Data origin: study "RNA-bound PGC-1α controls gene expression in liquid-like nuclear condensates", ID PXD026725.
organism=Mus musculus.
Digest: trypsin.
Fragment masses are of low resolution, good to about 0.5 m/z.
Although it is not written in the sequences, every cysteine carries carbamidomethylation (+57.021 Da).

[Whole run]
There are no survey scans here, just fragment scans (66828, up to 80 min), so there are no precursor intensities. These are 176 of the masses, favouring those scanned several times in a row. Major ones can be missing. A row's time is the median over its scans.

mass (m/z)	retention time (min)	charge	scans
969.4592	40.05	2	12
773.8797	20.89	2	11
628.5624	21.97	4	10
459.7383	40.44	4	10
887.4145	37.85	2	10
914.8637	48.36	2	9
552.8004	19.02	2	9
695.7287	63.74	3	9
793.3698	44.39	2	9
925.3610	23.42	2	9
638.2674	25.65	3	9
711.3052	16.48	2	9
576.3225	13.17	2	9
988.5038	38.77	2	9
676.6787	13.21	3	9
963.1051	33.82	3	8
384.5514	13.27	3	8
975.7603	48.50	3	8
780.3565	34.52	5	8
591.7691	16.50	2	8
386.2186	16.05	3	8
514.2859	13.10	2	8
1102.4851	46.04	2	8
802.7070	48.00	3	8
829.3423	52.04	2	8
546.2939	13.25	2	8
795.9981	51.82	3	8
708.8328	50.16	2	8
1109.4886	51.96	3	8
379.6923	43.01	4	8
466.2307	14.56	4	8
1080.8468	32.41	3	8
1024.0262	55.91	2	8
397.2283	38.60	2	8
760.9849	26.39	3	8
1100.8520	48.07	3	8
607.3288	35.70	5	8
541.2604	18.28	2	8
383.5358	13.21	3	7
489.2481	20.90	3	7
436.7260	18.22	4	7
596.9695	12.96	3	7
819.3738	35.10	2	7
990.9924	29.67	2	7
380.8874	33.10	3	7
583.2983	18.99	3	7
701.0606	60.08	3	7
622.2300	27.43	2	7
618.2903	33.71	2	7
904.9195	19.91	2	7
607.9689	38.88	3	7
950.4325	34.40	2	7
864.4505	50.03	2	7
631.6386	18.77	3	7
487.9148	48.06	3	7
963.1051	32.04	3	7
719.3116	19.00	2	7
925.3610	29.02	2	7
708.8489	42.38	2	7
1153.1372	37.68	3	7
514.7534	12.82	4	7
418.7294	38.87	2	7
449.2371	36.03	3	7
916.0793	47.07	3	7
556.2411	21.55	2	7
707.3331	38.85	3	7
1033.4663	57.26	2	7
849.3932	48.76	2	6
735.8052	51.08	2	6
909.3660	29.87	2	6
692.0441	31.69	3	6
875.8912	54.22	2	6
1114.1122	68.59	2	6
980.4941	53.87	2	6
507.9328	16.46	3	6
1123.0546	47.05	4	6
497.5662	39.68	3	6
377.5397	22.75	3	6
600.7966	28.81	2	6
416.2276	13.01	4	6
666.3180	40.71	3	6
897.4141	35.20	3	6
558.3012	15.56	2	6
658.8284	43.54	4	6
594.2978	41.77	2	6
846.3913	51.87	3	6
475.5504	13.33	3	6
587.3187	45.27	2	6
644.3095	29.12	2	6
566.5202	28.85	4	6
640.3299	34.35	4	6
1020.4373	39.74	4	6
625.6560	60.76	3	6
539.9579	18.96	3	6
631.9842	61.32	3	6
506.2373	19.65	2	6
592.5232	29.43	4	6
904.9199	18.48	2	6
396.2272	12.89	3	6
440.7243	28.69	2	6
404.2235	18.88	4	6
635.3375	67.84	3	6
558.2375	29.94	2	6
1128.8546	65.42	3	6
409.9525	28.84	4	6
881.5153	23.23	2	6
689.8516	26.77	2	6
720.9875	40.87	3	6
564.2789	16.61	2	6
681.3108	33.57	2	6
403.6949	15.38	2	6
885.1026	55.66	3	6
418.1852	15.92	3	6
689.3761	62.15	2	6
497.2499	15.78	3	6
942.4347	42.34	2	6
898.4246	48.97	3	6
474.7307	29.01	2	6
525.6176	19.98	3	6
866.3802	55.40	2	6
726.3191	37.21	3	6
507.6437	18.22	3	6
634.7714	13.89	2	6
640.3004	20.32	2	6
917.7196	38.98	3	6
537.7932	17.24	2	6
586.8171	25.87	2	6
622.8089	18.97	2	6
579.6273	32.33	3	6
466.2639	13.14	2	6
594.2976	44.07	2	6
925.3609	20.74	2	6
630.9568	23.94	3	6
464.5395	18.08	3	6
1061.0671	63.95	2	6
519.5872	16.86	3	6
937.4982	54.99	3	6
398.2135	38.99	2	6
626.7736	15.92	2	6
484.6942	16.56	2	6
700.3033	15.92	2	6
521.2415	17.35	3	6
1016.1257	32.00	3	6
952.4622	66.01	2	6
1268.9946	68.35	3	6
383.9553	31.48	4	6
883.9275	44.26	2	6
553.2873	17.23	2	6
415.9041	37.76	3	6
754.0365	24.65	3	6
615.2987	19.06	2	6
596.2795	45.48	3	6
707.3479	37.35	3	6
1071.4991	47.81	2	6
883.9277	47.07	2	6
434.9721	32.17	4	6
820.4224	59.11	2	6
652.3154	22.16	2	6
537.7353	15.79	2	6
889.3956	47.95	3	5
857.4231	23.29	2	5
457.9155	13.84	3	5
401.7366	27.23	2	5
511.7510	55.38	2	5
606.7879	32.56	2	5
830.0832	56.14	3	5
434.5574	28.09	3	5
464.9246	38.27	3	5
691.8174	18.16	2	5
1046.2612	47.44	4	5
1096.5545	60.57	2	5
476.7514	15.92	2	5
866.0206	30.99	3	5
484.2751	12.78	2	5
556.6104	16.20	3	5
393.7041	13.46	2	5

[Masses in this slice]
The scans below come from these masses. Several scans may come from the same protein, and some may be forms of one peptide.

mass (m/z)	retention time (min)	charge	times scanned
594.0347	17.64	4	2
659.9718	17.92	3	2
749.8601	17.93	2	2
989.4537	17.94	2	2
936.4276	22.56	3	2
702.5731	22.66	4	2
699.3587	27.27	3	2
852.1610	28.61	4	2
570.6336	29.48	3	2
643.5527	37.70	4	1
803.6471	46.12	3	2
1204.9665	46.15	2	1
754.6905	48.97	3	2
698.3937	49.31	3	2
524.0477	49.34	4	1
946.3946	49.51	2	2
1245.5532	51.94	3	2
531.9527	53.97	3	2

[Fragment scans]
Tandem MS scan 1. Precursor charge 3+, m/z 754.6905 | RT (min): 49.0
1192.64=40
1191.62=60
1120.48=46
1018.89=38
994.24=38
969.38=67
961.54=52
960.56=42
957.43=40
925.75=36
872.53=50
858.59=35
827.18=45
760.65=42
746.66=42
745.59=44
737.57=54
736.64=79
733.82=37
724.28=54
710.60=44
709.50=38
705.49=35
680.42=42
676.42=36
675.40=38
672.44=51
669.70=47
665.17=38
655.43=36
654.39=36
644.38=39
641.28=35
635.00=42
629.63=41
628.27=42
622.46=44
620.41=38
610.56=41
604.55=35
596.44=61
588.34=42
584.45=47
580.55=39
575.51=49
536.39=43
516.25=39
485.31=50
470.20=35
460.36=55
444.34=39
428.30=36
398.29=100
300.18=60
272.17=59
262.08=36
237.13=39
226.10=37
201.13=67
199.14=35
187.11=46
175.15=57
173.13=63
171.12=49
Proposed peptide: AVEAEEELTVAYGYDHSPPGK
Reliability: 99%
Not ruled out: none
Identified fragments:
  171.12 b2
  272.17 a3
  300.18 b3
  398.29 y4
  485.31 y5
  536.39 b10^2
  596.44 y11^2
  622.46 y6
  957.43 y9
  1120.48 y10
  1191.62 y11
  1192.64 y11+i

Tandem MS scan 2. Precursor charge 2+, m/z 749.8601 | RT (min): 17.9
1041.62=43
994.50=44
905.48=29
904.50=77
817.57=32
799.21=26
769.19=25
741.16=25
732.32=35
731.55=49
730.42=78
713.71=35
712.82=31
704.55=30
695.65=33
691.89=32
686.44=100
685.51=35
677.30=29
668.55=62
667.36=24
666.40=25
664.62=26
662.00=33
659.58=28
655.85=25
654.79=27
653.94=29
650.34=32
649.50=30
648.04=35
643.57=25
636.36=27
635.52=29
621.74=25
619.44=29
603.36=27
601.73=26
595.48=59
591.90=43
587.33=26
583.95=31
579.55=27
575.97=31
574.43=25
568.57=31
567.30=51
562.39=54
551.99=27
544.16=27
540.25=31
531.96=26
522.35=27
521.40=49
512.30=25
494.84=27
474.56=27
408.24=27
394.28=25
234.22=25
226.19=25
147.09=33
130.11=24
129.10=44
Proposed peptide: AEGSLHSSPAGPSSSK
Reliability: 99%
Not ruled out: none
Identified fragments:
  129.10 y1-18
  147.09 y1
  234.22 y2
  408.24 y4
  521.40 y11^2
  562.39 y6
  595.48 b6
  730.42 y8
  741.16 parent-18^2
  817.57 y9
  904.50 y10
  905.48 y10+i
  994.50 b11
  1041.62 y11

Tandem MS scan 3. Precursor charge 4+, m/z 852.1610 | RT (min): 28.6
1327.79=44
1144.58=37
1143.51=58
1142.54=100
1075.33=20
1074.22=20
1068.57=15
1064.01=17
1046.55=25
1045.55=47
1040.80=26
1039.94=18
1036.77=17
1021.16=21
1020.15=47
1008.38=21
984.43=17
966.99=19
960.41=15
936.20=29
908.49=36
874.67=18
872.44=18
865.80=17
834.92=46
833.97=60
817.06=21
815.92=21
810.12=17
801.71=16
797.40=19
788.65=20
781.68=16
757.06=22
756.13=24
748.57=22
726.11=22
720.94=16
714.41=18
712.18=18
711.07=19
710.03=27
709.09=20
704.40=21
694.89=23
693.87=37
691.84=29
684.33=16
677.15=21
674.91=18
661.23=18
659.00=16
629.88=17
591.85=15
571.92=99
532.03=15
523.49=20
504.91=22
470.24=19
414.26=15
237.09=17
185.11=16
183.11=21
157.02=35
Proposed peptide: ALPTSKAEGSLHSSPAGPSSSKGQPPAEEEEGER selected as M+1
Reliability: 90%
Not ruled out: none
Identified fragments:
  157.02 a2 or y1-18
  185.11 b2
  470.24 b5
  523.49 y9^2
  571.92 y10^2
  684.33 b14^2
  748.57 y6
  936.20 y18^2
  1008.38 y30^3
  1020.15 y20^2
  1039.94 b22^2
  1045.55 y9
  1046.55 y9+i
  1142.54 y10
  1143.51 y10+i
  1327.79 y12

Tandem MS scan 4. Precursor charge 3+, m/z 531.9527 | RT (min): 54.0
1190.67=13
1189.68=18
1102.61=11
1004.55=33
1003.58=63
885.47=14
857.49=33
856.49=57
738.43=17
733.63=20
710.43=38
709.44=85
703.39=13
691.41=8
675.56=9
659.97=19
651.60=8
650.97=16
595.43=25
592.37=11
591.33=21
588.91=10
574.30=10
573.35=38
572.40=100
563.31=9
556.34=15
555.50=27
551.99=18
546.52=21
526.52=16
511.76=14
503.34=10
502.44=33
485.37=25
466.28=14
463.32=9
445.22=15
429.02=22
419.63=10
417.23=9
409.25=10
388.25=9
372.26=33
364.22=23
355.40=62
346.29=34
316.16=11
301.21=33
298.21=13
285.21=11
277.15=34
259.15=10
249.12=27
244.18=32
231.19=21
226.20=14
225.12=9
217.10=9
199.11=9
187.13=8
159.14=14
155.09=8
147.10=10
Proposed peptide: KFESVFFHSLAGPK
Reliability: 99%
Not ruled out: none
Identified fragments:
  147.10 y1
  226.20 y2-18
  244.18 y2
  259.15 b2-17
  301.21 y3
  355.40 y7^2
  372.26 y4
  388.25 b3-17
  429.02 y8^2
  485.37 y5
  502.44 y9^2
  511.76 b8^2
  546.52 b9-18^2
  551.99 y10^2
  555.50 b9^2
  563.31 a5
  572.40 y6
  573.35 y6+i
  591.33 b5
  592.37 b5+i
  595.43 y11^2
  659.97 y12^2
  691.41 y7-18
  709.44 y7
  710.43 y7+i
  733.63 y13^2
  738.43 b6
  856.49 y8
  857.49 y8+i
  885.47 b7
  1003.58 y9
  1004.55 y9+i
  1102.61 y10
  1189.68 y11
  1190.67 y11+i

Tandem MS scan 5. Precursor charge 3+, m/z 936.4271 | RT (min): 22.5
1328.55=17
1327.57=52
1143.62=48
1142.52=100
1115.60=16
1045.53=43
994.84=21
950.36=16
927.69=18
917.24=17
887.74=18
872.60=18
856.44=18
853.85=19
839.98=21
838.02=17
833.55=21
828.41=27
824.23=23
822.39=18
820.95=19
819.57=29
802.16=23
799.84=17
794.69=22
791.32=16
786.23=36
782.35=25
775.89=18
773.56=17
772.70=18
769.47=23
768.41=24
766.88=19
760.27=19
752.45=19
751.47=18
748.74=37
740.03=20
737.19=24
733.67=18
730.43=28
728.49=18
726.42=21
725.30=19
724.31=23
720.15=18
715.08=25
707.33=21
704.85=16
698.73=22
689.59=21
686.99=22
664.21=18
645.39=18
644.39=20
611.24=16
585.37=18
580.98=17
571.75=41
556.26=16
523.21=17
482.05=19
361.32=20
Proposed peptide: AEGSLHSSPAGPSSSKGQPPAEEEEGER
Reliability: 90%
Not ruled out: none
Identified fragments:
  361.32 y3
  571.75 y10^2
  728.49 y13^2
  730.43 y6-18 or b23^3
  748.74 y6
  751.47 b8-18
  833.55 b18^2
  1045.53 y9
  1142.52 y10
  1143.62 y10+i
  1327.57 y12
  1328.55 y12+i

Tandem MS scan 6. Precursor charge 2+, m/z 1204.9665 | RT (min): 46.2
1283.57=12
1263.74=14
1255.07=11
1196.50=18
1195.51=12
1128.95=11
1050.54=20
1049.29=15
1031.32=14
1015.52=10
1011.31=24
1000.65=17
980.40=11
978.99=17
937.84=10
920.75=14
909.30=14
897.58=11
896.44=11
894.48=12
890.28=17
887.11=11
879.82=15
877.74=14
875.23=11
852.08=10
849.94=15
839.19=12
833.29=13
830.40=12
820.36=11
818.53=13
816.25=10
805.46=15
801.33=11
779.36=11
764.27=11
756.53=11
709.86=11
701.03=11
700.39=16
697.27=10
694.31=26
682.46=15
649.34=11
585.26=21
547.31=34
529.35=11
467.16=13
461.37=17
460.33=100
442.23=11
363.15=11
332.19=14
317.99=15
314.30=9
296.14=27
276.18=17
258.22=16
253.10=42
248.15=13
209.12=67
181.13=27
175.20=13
Proposed peptide: HASSSDDFSDFSDDSDFSPSEK
Reliability: 99%
Not ruled out: none
Identified fragments:
  181.13 a2
  209.12 b2
  276.18 y2
  296.14 b3
  363.15 y3
  442.23 a5 or y4-18
  460.33 y4
  461.37 y4+i
  547.31 y5
  585.26 b6
  694.31 y6
  700.39 b7
  896.44 y8
  1011.31 y9
  1031.32 b10-18
  1049.29 b10
  1195.51 y11-18
  1283.57 b12

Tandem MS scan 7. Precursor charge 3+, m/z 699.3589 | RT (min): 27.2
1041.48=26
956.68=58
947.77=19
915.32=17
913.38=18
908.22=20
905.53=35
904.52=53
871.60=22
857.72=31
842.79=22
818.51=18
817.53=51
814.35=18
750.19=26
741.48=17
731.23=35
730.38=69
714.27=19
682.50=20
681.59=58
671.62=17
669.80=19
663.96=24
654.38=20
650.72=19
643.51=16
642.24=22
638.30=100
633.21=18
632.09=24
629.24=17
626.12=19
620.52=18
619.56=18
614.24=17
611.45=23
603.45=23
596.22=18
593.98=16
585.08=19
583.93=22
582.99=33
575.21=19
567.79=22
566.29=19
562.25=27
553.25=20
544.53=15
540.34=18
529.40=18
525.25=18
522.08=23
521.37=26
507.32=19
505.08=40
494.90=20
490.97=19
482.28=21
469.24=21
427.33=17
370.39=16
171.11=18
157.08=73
Against scan 2, this peptide measures about 597.35 Da heavier. Shared peaks include scan 2's y6, y8, y9, y10, y11 and y11^2.
Proposed peptide: ALPTSKAEGSLHSSPAGPSSSK
Reliability: 99%
Not ruled out: none
Identified fragments:
  157.08 a2
  505.08 y5
  521.37 y11^2
  562.25 y6
  638.30 y20^3
  714.27 y15^2
  730.38 y8
  731.23 y8+i
  750.19 y16^2
  817.53 y9
  818.51 y9+i
  857.72 y18^2
  904.52 y10
  905.53 y10+i
  908.22 y19^2
  956.68 y20^2
  1041.48 y11

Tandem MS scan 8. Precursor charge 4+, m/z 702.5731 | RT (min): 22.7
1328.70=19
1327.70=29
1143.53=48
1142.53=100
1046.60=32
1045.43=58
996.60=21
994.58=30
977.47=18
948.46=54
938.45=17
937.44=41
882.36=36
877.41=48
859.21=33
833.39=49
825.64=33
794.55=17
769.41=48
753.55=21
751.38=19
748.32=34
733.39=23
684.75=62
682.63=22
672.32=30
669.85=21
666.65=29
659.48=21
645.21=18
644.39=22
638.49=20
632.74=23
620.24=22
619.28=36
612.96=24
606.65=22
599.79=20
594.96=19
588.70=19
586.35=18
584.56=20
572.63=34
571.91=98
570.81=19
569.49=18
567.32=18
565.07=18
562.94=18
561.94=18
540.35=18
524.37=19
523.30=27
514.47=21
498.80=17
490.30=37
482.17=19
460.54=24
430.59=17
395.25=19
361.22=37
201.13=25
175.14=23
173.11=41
Same neutral mass as scan 5, at another charge and at about the same time. Recurring here: that scan's b18^2, y3, y6, y9, y10, y10^2 and y12.
Proposed peptide: AEGSLHSSPAGPSSSKGQPPAEEEEGER
Reliability: 99%
Not ruled out: none
Identified fragments:
  173.11 a2
  175.14 y1
  201.13 b2
  361.22 y3
  490.30 y4
  523.30 y9^2
  571.91 y10^2
  619.28 y5
  644.39 b21^3
  748.32 y6
  751.38 b8-18
  769.41 b8 or b17^2
  833.39 b18^2
  859.21 y16^2
  877.41 y7
  882.36 b19^2
  937.44 b10
  938.45 b10+i
  948.46 y8
  994.58 b11
  1045.43 y9
  1046.60 y9+i
  1142.53 y10
  1143.53 y10+i
  1327.70 y12
  1328.70 y12+i

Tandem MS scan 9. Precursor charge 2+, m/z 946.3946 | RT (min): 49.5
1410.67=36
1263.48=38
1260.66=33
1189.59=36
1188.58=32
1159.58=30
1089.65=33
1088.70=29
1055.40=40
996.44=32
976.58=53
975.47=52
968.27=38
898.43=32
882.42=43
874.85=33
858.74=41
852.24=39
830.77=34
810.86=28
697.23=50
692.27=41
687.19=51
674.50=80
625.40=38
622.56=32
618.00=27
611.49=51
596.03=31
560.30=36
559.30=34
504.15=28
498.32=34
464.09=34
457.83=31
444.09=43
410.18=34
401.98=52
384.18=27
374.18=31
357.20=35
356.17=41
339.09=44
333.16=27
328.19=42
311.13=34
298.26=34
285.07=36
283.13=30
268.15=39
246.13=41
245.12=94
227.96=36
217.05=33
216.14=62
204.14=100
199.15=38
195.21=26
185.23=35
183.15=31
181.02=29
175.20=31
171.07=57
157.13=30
Proposed peptide: QSSASEDSDSGDDFFIGK
Reliability: 90%
Not ruled out: none
Identified fragments:
  199.15 b2-17
  204.14 y2
  216.14 b2
  285.07 b3-18
  356.17 b4-18
  374.18 b4
  464.09 y4
  611.49 y5
  882.42 y17^2
  898.43 y8

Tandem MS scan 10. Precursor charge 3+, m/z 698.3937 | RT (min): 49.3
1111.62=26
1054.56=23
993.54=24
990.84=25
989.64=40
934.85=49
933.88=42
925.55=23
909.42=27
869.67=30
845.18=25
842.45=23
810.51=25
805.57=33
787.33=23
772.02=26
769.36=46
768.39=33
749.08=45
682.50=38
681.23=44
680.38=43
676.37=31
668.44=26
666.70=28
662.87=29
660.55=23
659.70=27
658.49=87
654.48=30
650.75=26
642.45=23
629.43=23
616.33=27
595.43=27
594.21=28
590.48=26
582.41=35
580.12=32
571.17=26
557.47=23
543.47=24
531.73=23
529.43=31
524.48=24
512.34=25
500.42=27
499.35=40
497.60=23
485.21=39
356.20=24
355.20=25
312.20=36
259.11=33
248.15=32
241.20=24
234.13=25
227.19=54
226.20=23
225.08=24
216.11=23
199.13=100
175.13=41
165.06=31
Proposed peptide: LLEEIHAMKELKPDVVTK
Reliability: 90%
Not ruled out: none
Identified fragments:
  199.13 a2
  227.19 b2
  248.15 y2
  485.21 b4
  499.35 y13^3
  524.48 b9-18^2
  580.12 y15^3
  616.33 b16^3
  654.48 b11^2
  658.49 y6
  680.38 y12^2
  869.67 y15^2
  933.88 y16^2

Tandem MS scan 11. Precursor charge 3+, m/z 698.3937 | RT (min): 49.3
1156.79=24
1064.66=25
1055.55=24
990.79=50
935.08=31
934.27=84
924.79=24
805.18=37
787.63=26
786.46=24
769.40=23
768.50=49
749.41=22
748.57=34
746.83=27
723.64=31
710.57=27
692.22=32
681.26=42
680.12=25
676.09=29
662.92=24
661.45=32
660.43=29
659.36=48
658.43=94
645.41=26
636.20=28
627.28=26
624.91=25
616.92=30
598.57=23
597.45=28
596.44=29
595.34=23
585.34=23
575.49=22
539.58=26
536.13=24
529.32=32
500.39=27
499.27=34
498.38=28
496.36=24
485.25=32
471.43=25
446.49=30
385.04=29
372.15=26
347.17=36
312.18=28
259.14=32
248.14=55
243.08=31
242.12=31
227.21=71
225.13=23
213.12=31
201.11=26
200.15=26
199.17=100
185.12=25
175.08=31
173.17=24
The same precursor as scan 10 and at about the same time. Shared peaks include scan 10's b2, b4, y2, y6, y12^2, y13^3 and y16^2.
Proposed peptide: LLEEIHAMKELKPDVVTK
Reliability: 99%
Not ruled out: none
Identified fragments:
  199.17 a2
  227.21 b2
  248.14 y2
  347.17 y3
  446.49 y4
  485.25 b4
  499.27 y13^3
  645.41 b11-18^2
  658.43 y6
  659.36 y6+i
  680.12 y12^2
  748.57 y13^2
  786.46 y7
  805.18 y14^2
  934.27 y16^2
  990.79 y17^2
  1156.79 y10

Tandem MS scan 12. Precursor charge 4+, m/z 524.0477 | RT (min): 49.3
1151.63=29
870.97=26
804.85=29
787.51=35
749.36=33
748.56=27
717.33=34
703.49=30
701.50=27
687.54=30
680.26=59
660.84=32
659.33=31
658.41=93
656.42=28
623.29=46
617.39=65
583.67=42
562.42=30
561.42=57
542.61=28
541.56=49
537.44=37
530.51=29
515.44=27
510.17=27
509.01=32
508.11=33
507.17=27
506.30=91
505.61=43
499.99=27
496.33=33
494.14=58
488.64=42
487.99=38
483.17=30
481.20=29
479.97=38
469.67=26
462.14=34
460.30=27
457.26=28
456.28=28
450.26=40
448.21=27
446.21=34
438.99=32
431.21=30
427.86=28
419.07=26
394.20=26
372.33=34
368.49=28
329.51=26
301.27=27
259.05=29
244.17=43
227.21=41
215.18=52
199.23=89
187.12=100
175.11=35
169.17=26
The same neutral mass as scan 10, at another charge and at about the same time. The peaks in common include that scan's b2, y6 and y12^2.
Proposed peptide: LLEEIHAMKELKPDVVTK
Reliability: 99%
Not ruled out: none
Identified fragments:
  199.23 a2
  227.21 b2
  368.49 b6^2
  446.21 y4
  457.26 a4
  469.67 b8^2
  561.42 y5
  623.29 y16^3
  658.41 y6
  659.33 y6+i
  660.84 y17^3
  680.26 y12^2
  748.56 y13^2
  804.85 y14^2

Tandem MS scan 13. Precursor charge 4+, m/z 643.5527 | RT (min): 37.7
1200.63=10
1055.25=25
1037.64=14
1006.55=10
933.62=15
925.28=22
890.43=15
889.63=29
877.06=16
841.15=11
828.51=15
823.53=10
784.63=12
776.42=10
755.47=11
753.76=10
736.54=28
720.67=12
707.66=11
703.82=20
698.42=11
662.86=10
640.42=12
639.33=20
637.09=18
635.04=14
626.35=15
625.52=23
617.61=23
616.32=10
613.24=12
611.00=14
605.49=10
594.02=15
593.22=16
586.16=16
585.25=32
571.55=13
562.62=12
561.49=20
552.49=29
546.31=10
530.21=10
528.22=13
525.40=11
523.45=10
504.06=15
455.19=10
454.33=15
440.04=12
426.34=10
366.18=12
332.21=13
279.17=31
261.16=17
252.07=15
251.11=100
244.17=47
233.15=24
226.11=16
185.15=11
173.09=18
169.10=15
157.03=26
Proposed peptide: DYSPPYAPSHQQYSSSHNAPLPK
Reliability: 99%
Not ruled out: none
Identified fragments:
  226.11 y2-18
  244.17 y2
  251.11 a2
  261.16 b2-18
  279.17 b2
  366.18 b3
  454.33 y4
  525.40 y5
  776.42 y7
  841.15 y15^2
  889.63 y16^2 or b16-18^2
  925.28 y17^2
  1006.55 y18^2
  1037.64 y10
  1055.25 y19^2
  1200.63 y11

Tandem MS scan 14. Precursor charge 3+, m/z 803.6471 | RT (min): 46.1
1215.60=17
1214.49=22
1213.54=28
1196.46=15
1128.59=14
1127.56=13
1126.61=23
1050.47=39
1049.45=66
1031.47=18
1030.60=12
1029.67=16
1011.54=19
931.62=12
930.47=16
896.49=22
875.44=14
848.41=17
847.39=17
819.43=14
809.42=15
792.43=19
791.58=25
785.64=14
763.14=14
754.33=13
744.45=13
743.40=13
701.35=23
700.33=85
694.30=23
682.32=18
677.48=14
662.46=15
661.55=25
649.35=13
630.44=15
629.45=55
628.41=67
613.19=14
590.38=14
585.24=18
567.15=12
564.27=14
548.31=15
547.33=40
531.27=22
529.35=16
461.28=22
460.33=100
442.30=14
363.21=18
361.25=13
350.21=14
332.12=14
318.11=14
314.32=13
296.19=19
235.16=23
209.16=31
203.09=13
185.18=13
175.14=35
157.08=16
The same neutral mass as scan 6, in a different charge state and at about the same time. Shared peaks include that scan's b7, b10, y3, y4, y5, y6, y8 and y9.
Proposed peptide: HASSSDDFSDFSDDSDFSPSEK
Reliability: 99%
Not ruled out: none
Identified fragments:
  209.16 b2
  296.19 b3
  363.21 y3
  442.30 y4-18 or a5
  460.33 y4
  461.28 y4+i
  529.35 y5-18
  547.33 y5
  548.31 y5+i
  585.24 b6
  682.32 b7-18
  694.30 y6
  700.33 b7
  701.35 b7+i
  809.42 y7
  819.43 a8
  847.39 b8
  896.49 y8
  1011.54 y9
  1031.47 b10-18
  1049.45 b10
  1050.47 b10+i
  1126.61 y10
  1127.56 y10+i
  1196.46 b11
  1213.54 y11
  1214.49 y11+i

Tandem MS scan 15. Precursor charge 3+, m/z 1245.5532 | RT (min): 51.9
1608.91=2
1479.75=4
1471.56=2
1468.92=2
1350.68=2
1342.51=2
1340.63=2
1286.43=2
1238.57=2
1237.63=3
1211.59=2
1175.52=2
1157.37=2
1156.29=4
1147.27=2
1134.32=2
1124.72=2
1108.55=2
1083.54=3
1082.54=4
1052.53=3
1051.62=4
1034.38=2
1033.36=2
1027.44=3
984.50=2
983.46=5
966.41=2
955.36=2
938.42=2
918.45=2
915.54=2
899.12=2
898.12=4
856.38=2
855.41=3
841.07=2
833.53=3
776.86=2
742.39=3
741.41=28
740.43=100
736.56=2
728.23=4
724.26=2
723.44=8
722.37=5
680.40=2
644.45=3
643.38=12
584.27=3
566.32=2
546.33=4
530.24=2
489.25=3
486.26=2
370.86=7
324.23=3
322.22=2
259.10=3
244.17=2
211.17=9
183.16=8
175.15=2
Proposed peptide: LPLPDDREDGELEEGELEDDGAEEVQDPPGGQER
Reliability: 99%
Not ruled out: none
Identified fragments:
  175.15 y1
  183.16 a2
  211.17 b2
  324.23 b3
  370.86 y7^2
  489.25 y4
  546.33 y5
  643.38 y6
  644.45 y6+i
  722.37 y7-18
  723.44 y7-17
  724.26 y7-17+i
  740.43 y7
  741.41 y7+i
  833.53 b15^2
  855.41 y8
  856.38 y8+i
  898.12 b16^2
  983.46 y9
  984.50 y9+i
  1051.62 b9
  1052.53 b9+i
  1082.54 y10
  1083.54 y10+i
  1108.55 b10
  1211.59 y11
  1237.63 b11
  1238.57 b11+i
  1340.63 y12
  1350.68 b12
  1479.75 b13

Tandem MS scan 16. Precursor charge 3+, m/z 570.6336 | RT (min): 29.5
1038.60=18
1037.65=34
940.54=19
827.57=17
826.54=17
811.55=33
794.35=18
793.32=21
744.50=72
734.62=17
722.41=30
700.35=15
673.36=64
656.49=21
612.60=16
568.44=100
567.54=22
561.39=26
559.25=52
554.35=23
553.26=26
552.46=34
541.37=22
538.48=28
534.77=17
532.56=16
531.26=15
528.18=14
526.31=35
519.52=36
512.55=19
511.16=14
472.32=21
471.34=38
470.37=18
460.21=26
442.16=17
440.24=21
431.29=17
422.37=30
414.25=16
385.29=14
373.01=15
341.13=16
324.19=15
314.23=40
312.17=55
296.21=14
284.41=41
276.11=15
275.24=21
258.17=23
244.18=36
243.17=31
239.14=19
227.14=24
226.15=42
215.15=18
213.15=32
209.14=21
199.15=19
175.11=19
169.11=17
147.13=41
Proposed peptide: NKAPDFPENEPPVKK
Reliability: 99%
Not ruled out: none
Identified fragments:
  147.13 y1
  215.15 a2
  226.15 b2-17
  243.17 b2
  275.24 y2
  296.21 b3-18
  314.23 b3
  471.34 y4
  519.52 y9^2
  526.31 b5
  568.44 y5
  673.36 b6
  734.62 y13^2
  811.55 y7
  940.54 y8
  1037.65 y9
  1038.60 y9+i

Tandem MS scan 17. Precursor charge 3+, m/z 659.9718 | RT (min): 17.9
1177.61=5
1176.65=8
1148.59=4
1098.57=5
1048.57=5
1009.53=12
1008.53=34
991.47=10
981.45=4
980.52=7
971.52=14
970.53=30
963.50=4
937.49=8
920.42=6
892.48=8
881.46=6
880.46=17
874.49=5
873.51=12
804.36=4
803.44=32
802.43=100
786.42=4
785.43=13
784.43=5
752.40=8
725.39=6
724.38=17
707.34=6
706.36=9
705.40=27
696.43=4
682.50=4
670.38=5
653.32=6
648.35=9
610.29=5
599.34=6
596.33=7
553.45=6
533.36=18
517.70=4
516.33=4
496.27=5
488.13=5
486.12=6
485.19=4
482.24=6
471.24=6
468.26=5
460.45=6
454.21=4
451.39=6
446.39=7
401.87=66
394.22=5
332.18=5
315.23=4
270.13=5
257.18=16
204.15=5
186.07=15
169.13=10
Proposed peptide: GAGVNSEHQGAPAPGDSNQGK
Reliability: 99%
Not ruled out: none
Identified fragments:
  169.13 b3-17
  186.07 b3
  204.15 y2
  257.18 a4
  315.23 y3-17
  332.18 y3
  401.87 y8^2
  446.39 y4
  468.26 b6-18
  516.33 y5-17
  533.36 y5
  553.45 b12^2
  648.35 y6
  682.50 y14^2
  705.40 y7
  706.36 y7+i
  724.38 a8
  752.40 b8
  784.43 y8-18
  785.43 y8-17
  786.42 y8-17+i
  802.43 y8
  803.44 y8+i
  873.51 y9
  874.49 y9+i
  880.46 b9
  881.46 b9+i
  920.42 b10-17
  937.49 b10
  970.53 y10
  971.52 y10+i
  991.47 b11-17
  1008.53 b11
  1009.53 b11+i
  1098.57 y12
  1176.65 b13
  1177.61 b13+i

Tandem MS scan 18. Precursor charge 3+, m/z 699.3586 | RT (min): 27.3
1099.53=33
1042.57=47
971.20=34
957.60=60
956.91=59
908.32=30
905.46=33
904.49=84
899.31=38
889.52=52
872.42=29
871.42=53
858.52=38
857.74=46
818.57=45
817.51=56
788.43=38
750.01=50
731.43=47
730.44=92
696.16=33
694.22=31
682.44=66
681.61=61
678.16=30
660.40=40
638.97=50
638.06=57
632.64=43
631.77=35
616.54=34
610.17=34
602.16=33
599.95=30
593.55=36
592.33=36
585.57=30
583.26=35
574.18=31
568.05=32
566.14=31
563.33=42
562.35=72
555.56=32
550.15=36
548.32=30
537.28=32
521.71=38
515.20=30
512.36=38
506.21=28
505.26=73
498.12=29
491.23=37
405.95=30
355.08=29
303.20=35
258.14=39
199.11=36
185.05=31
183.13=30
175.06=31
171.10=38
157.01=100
The same precursor as scan 7 and at about the same time. Shared peaks include that scan's y5, y6, y8, y9, y10, y16^2, y18^2 and y19^2.
Proposed peptide: ALPTSKAEGSLHSSPAGPSSSK
Reliability: 90%
Not ruled out: none
Identified fragments:
  505.26 y5
  506.21 y5+i
  562.35 y6
  730.44 y8
  731.43 y8+i
  750.01 y16^2
  817.51 y9
  857.74 y18^2
  904.49 y10
  905.46 y10+i
  908.32 y19^2

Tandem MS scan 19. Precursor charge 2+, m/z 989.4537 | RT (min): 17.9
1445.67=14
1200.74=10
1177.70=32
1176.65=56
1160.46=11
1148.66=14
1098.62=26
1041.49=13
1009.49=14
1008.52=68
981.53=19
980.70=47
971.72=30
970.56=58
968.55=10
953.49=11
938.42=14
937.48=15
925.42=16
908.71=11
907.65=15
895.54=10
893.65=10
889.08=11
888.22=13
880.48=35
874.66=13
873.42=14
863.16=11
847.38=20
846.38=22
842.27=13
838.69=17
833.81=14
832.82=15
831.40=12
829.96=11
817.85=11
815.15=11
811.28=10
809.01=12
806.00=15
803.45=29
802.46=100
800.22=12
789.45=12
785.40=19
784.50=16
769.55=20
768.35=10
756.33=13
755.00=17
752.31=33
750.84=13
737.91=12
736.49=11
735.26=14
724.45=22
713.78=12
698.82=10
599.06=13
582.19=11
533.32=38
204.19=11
The same neutral mass as scan 17, at another charge and at about the same time. The peaks in common include that scan's b11, b13, y2, y5, y8, y9, y10 and y12.
Proposed peptide: GAGVNSEHQGAPAPGDSNQGK
Reliability: 99%
Not ruled out: none
Identified fragments:
  204.19 y2
  533.32 y5
  724.45 a8
  752.31 b8
  785.40 y8-17
  802.46 y8
  803.45 y8+i
  873.42 y9
  880.48 b9
  888.22 b19^2 or y18-18^2
  925.42 y19^2
  937.48 b10
  953.49 y10-17
  970.56 y10
  971.72 y10+i
  980.70 parent-18^2
  1008.52 b11
  1009.49 b11+i
  1041.49 y11
  1098.62 y12
  1148.66 a13
  1176.65 b13
  1177.70 b13+i
  1445.67 b16

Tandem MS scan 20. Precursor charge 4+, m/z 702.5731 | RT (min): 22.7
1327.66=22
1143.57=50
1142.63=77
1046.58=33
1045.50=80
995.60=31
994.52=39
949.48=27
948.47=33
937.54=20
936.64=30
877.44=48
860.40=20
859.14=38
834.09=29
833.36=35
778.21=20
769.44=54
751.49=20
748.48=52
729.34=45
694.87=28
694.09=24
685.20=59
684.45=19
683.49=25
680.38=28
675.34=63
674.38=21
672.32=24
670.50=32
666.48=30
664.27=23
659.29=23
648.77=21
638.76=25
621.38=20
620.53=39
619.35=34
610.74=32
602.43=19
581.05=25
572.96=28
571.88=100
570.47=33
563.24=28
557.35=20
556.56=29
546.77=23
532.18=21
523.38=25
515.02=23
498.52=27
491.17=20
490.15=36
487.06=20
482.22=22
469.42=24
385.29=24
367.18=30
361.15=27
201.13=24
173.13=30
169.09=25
The same precursor as scan 8 and at about the same time. The peaks in common include scan 8's y7, y8, y9, y9^2, y10, y10^2, y12 and y16^2.
Proposed peptide: AEGSLHSSPAGPSSSKGQPPAEEEEGER
Reliability: 99%
Not ruled out: none
Identified fragments:
  173.13 a2
  201.13 b2
  361.15 y3
  385.29 b8^2
  469.42 b10^2
  490.15 y4
  515.02 y14^3
  523.38 y9^2
  571.88 y10^2
  619.35 y5
  664.27 y12^2 or b7-18
  748.48 y6
  751.49 b8-18
  769.44 b8 or b17^2
  833.36 b18^2
  859.14 y16^2
  860.40 y7-17
  877.44 y7
  948.47 y8
  994.52 b11
  995.60 b11+i
  1045.50 y9
  1046.58 y9+i
  1142.63 y10
  1143.57 y10+i
  1327.66 y12

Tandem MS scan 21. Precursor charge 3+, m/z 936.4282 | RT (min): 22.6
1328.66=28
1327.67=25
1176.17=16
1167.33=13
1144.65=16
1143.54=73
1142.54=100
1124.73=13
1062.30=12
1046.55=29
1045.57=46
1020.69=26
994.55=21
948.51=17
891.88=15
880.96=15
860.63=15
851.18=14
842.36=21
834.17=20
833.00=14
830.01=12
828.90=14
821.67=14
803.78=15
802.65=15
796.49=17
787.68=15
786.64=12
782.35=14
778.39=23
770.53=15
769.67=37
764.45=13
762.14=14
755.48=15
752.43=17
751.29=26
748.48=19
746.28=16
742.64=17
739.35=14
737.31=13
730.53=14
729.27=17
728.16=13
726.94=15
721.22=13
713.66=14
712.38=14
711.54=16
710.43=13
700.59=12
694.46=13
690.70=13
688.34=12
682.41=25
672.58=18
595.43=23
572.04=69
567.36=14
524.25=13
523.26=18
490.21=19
The same neutral mass as scan 8, in a different charge state and at about the same time. Recurring here: scan 8's b11, y4, y6, y8, y9, y10, y10^2 and y12.
Proposed peptide: AEGSLHSSPAGPSSSKGQPPAEEEEGER
Reliability: 90%
Not ruled out: none
Identified fragments:
  490.21 y4
  572.04 y10^2
  595.43 b6
  682.41 b7
  748.48 y6
  769.67 b17^2
  948.51 y8
  994.55 b11
  1045.57 y9
  1046.55 y9+i
  1142.54 y10
  1143.54 y10+i
  1327.67 y12

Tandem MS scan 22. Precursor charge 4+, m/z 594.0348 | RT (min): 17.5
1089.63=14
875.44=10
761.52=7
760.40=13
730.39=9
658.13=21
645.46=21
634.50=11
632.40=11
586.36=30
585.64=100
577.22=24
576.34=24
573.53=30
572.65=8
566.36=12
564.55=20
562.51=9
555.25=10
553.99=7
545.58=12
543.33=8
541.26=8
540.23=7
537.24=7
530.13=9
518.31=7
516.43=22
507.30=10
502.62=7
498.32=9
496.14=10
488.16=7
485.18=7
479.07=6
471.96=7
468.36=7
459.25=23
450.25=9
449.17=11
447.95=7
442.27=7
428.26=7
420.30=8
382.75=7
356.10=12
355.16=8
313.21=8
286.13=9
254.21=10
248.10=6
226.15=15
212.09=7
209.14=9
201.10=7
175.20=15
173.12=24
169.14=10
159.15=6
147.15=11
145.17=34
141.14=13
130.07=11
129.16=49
Proposed peptide: TAEPASDTSAQPKGPEGN[Deamidated]GKGSASK
Reliability: 75%
Not ruled out: something unlisted (confidence 25%)
Identified fragments:
  129.16 y1-18
  145.17 a2
  147.15 y1
  173.12 b2
  442.27 a5
  449.17 y5
  468.36 y10^2
  545.58 y12^2
  634.50 y7
  658.13 y14^2
  1089.63 y12

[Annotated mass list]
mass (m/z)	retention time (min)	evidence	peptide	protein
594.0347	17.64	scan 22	TAEPASDTSAQPKGPEGN[Deamidated]GKGSASK (uncertain)	Zc3h4, if the peptide is right
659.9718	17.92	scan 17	GAGVNSEHQGAPAPGDSNQGK	Srfbp1
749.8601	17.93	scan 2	AEGSLHSSPAGPSSSK	Zc3h4
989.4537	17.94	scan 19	GAGVNSEHQGAPAPGDSNQGK	Srfbp1
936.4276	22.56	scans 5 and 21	AEGSLHSSPAGPSSSKGQPPAEEEEGER	Zc3h4
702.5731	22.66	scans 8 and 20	AEGSLHSSPAGPSSSKGQPPAEEEEGER	Zc3h4
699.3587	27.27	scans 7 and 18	ALPTSKAEGSLHSSPAGPSSSK	Zc3h4
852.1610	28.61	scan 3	ALPTSKAEGSLHSSPAGPSSSKGQPPAEEEEGER selected as M+1	Zc3h4
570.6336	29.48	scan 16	NKAPDFPENEPPVKK	Srfbp1
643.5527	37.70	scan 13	DYSPPYAPSHQQYSSSHNAPLPK	Zc3h4
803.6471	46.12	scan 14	HASSSDDFSDFSDDSDFSPSEK	Zc3h4
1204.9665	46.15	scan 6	HASSSDDFSDFSDDSDFSPSEK	Zc3h4
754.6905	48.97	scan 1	AVEAEEELTVAYGYDHSPPGK	Setd7
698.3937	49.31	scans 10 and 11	LLEEIHAMKELKPDVVTK	Srfbp1
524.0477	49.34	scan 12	LLEEIHAMKELKPDVVTK	Srfbp1
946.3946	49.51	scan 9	QSSASEDSDSGDDFFIGK	Srfbp1
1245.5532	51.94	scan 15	LPLPDDREDGELEEGELEDDGAEEVQDPPGGQER	Zc3h4
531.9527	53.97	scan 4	KFESVFFHSLAGPK	Srfbp1

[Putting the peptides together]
- Scans 2, 3, 5, 6, 7, 8, 13, 14, 15, 18, 20 and 21: 7 peptides of Zinc finger CCCH domain-containing protein 4 (Zc3h4, Q6ZPZ3). These scans cover residues 48-81, 129-150, 157-179 and 904-937 of its 1304 residues. Scan 22 may belong here too.
- Scans 4, 9, 10, 11, 12, 16, 17 and 19: 5 peptides of Serum response factor-binding protein 1 (Srfbp1, Q9CZ91). These scans cover residues 68-85, 222-242, 284-301, 351-364 and 377-391 of its 441 residues.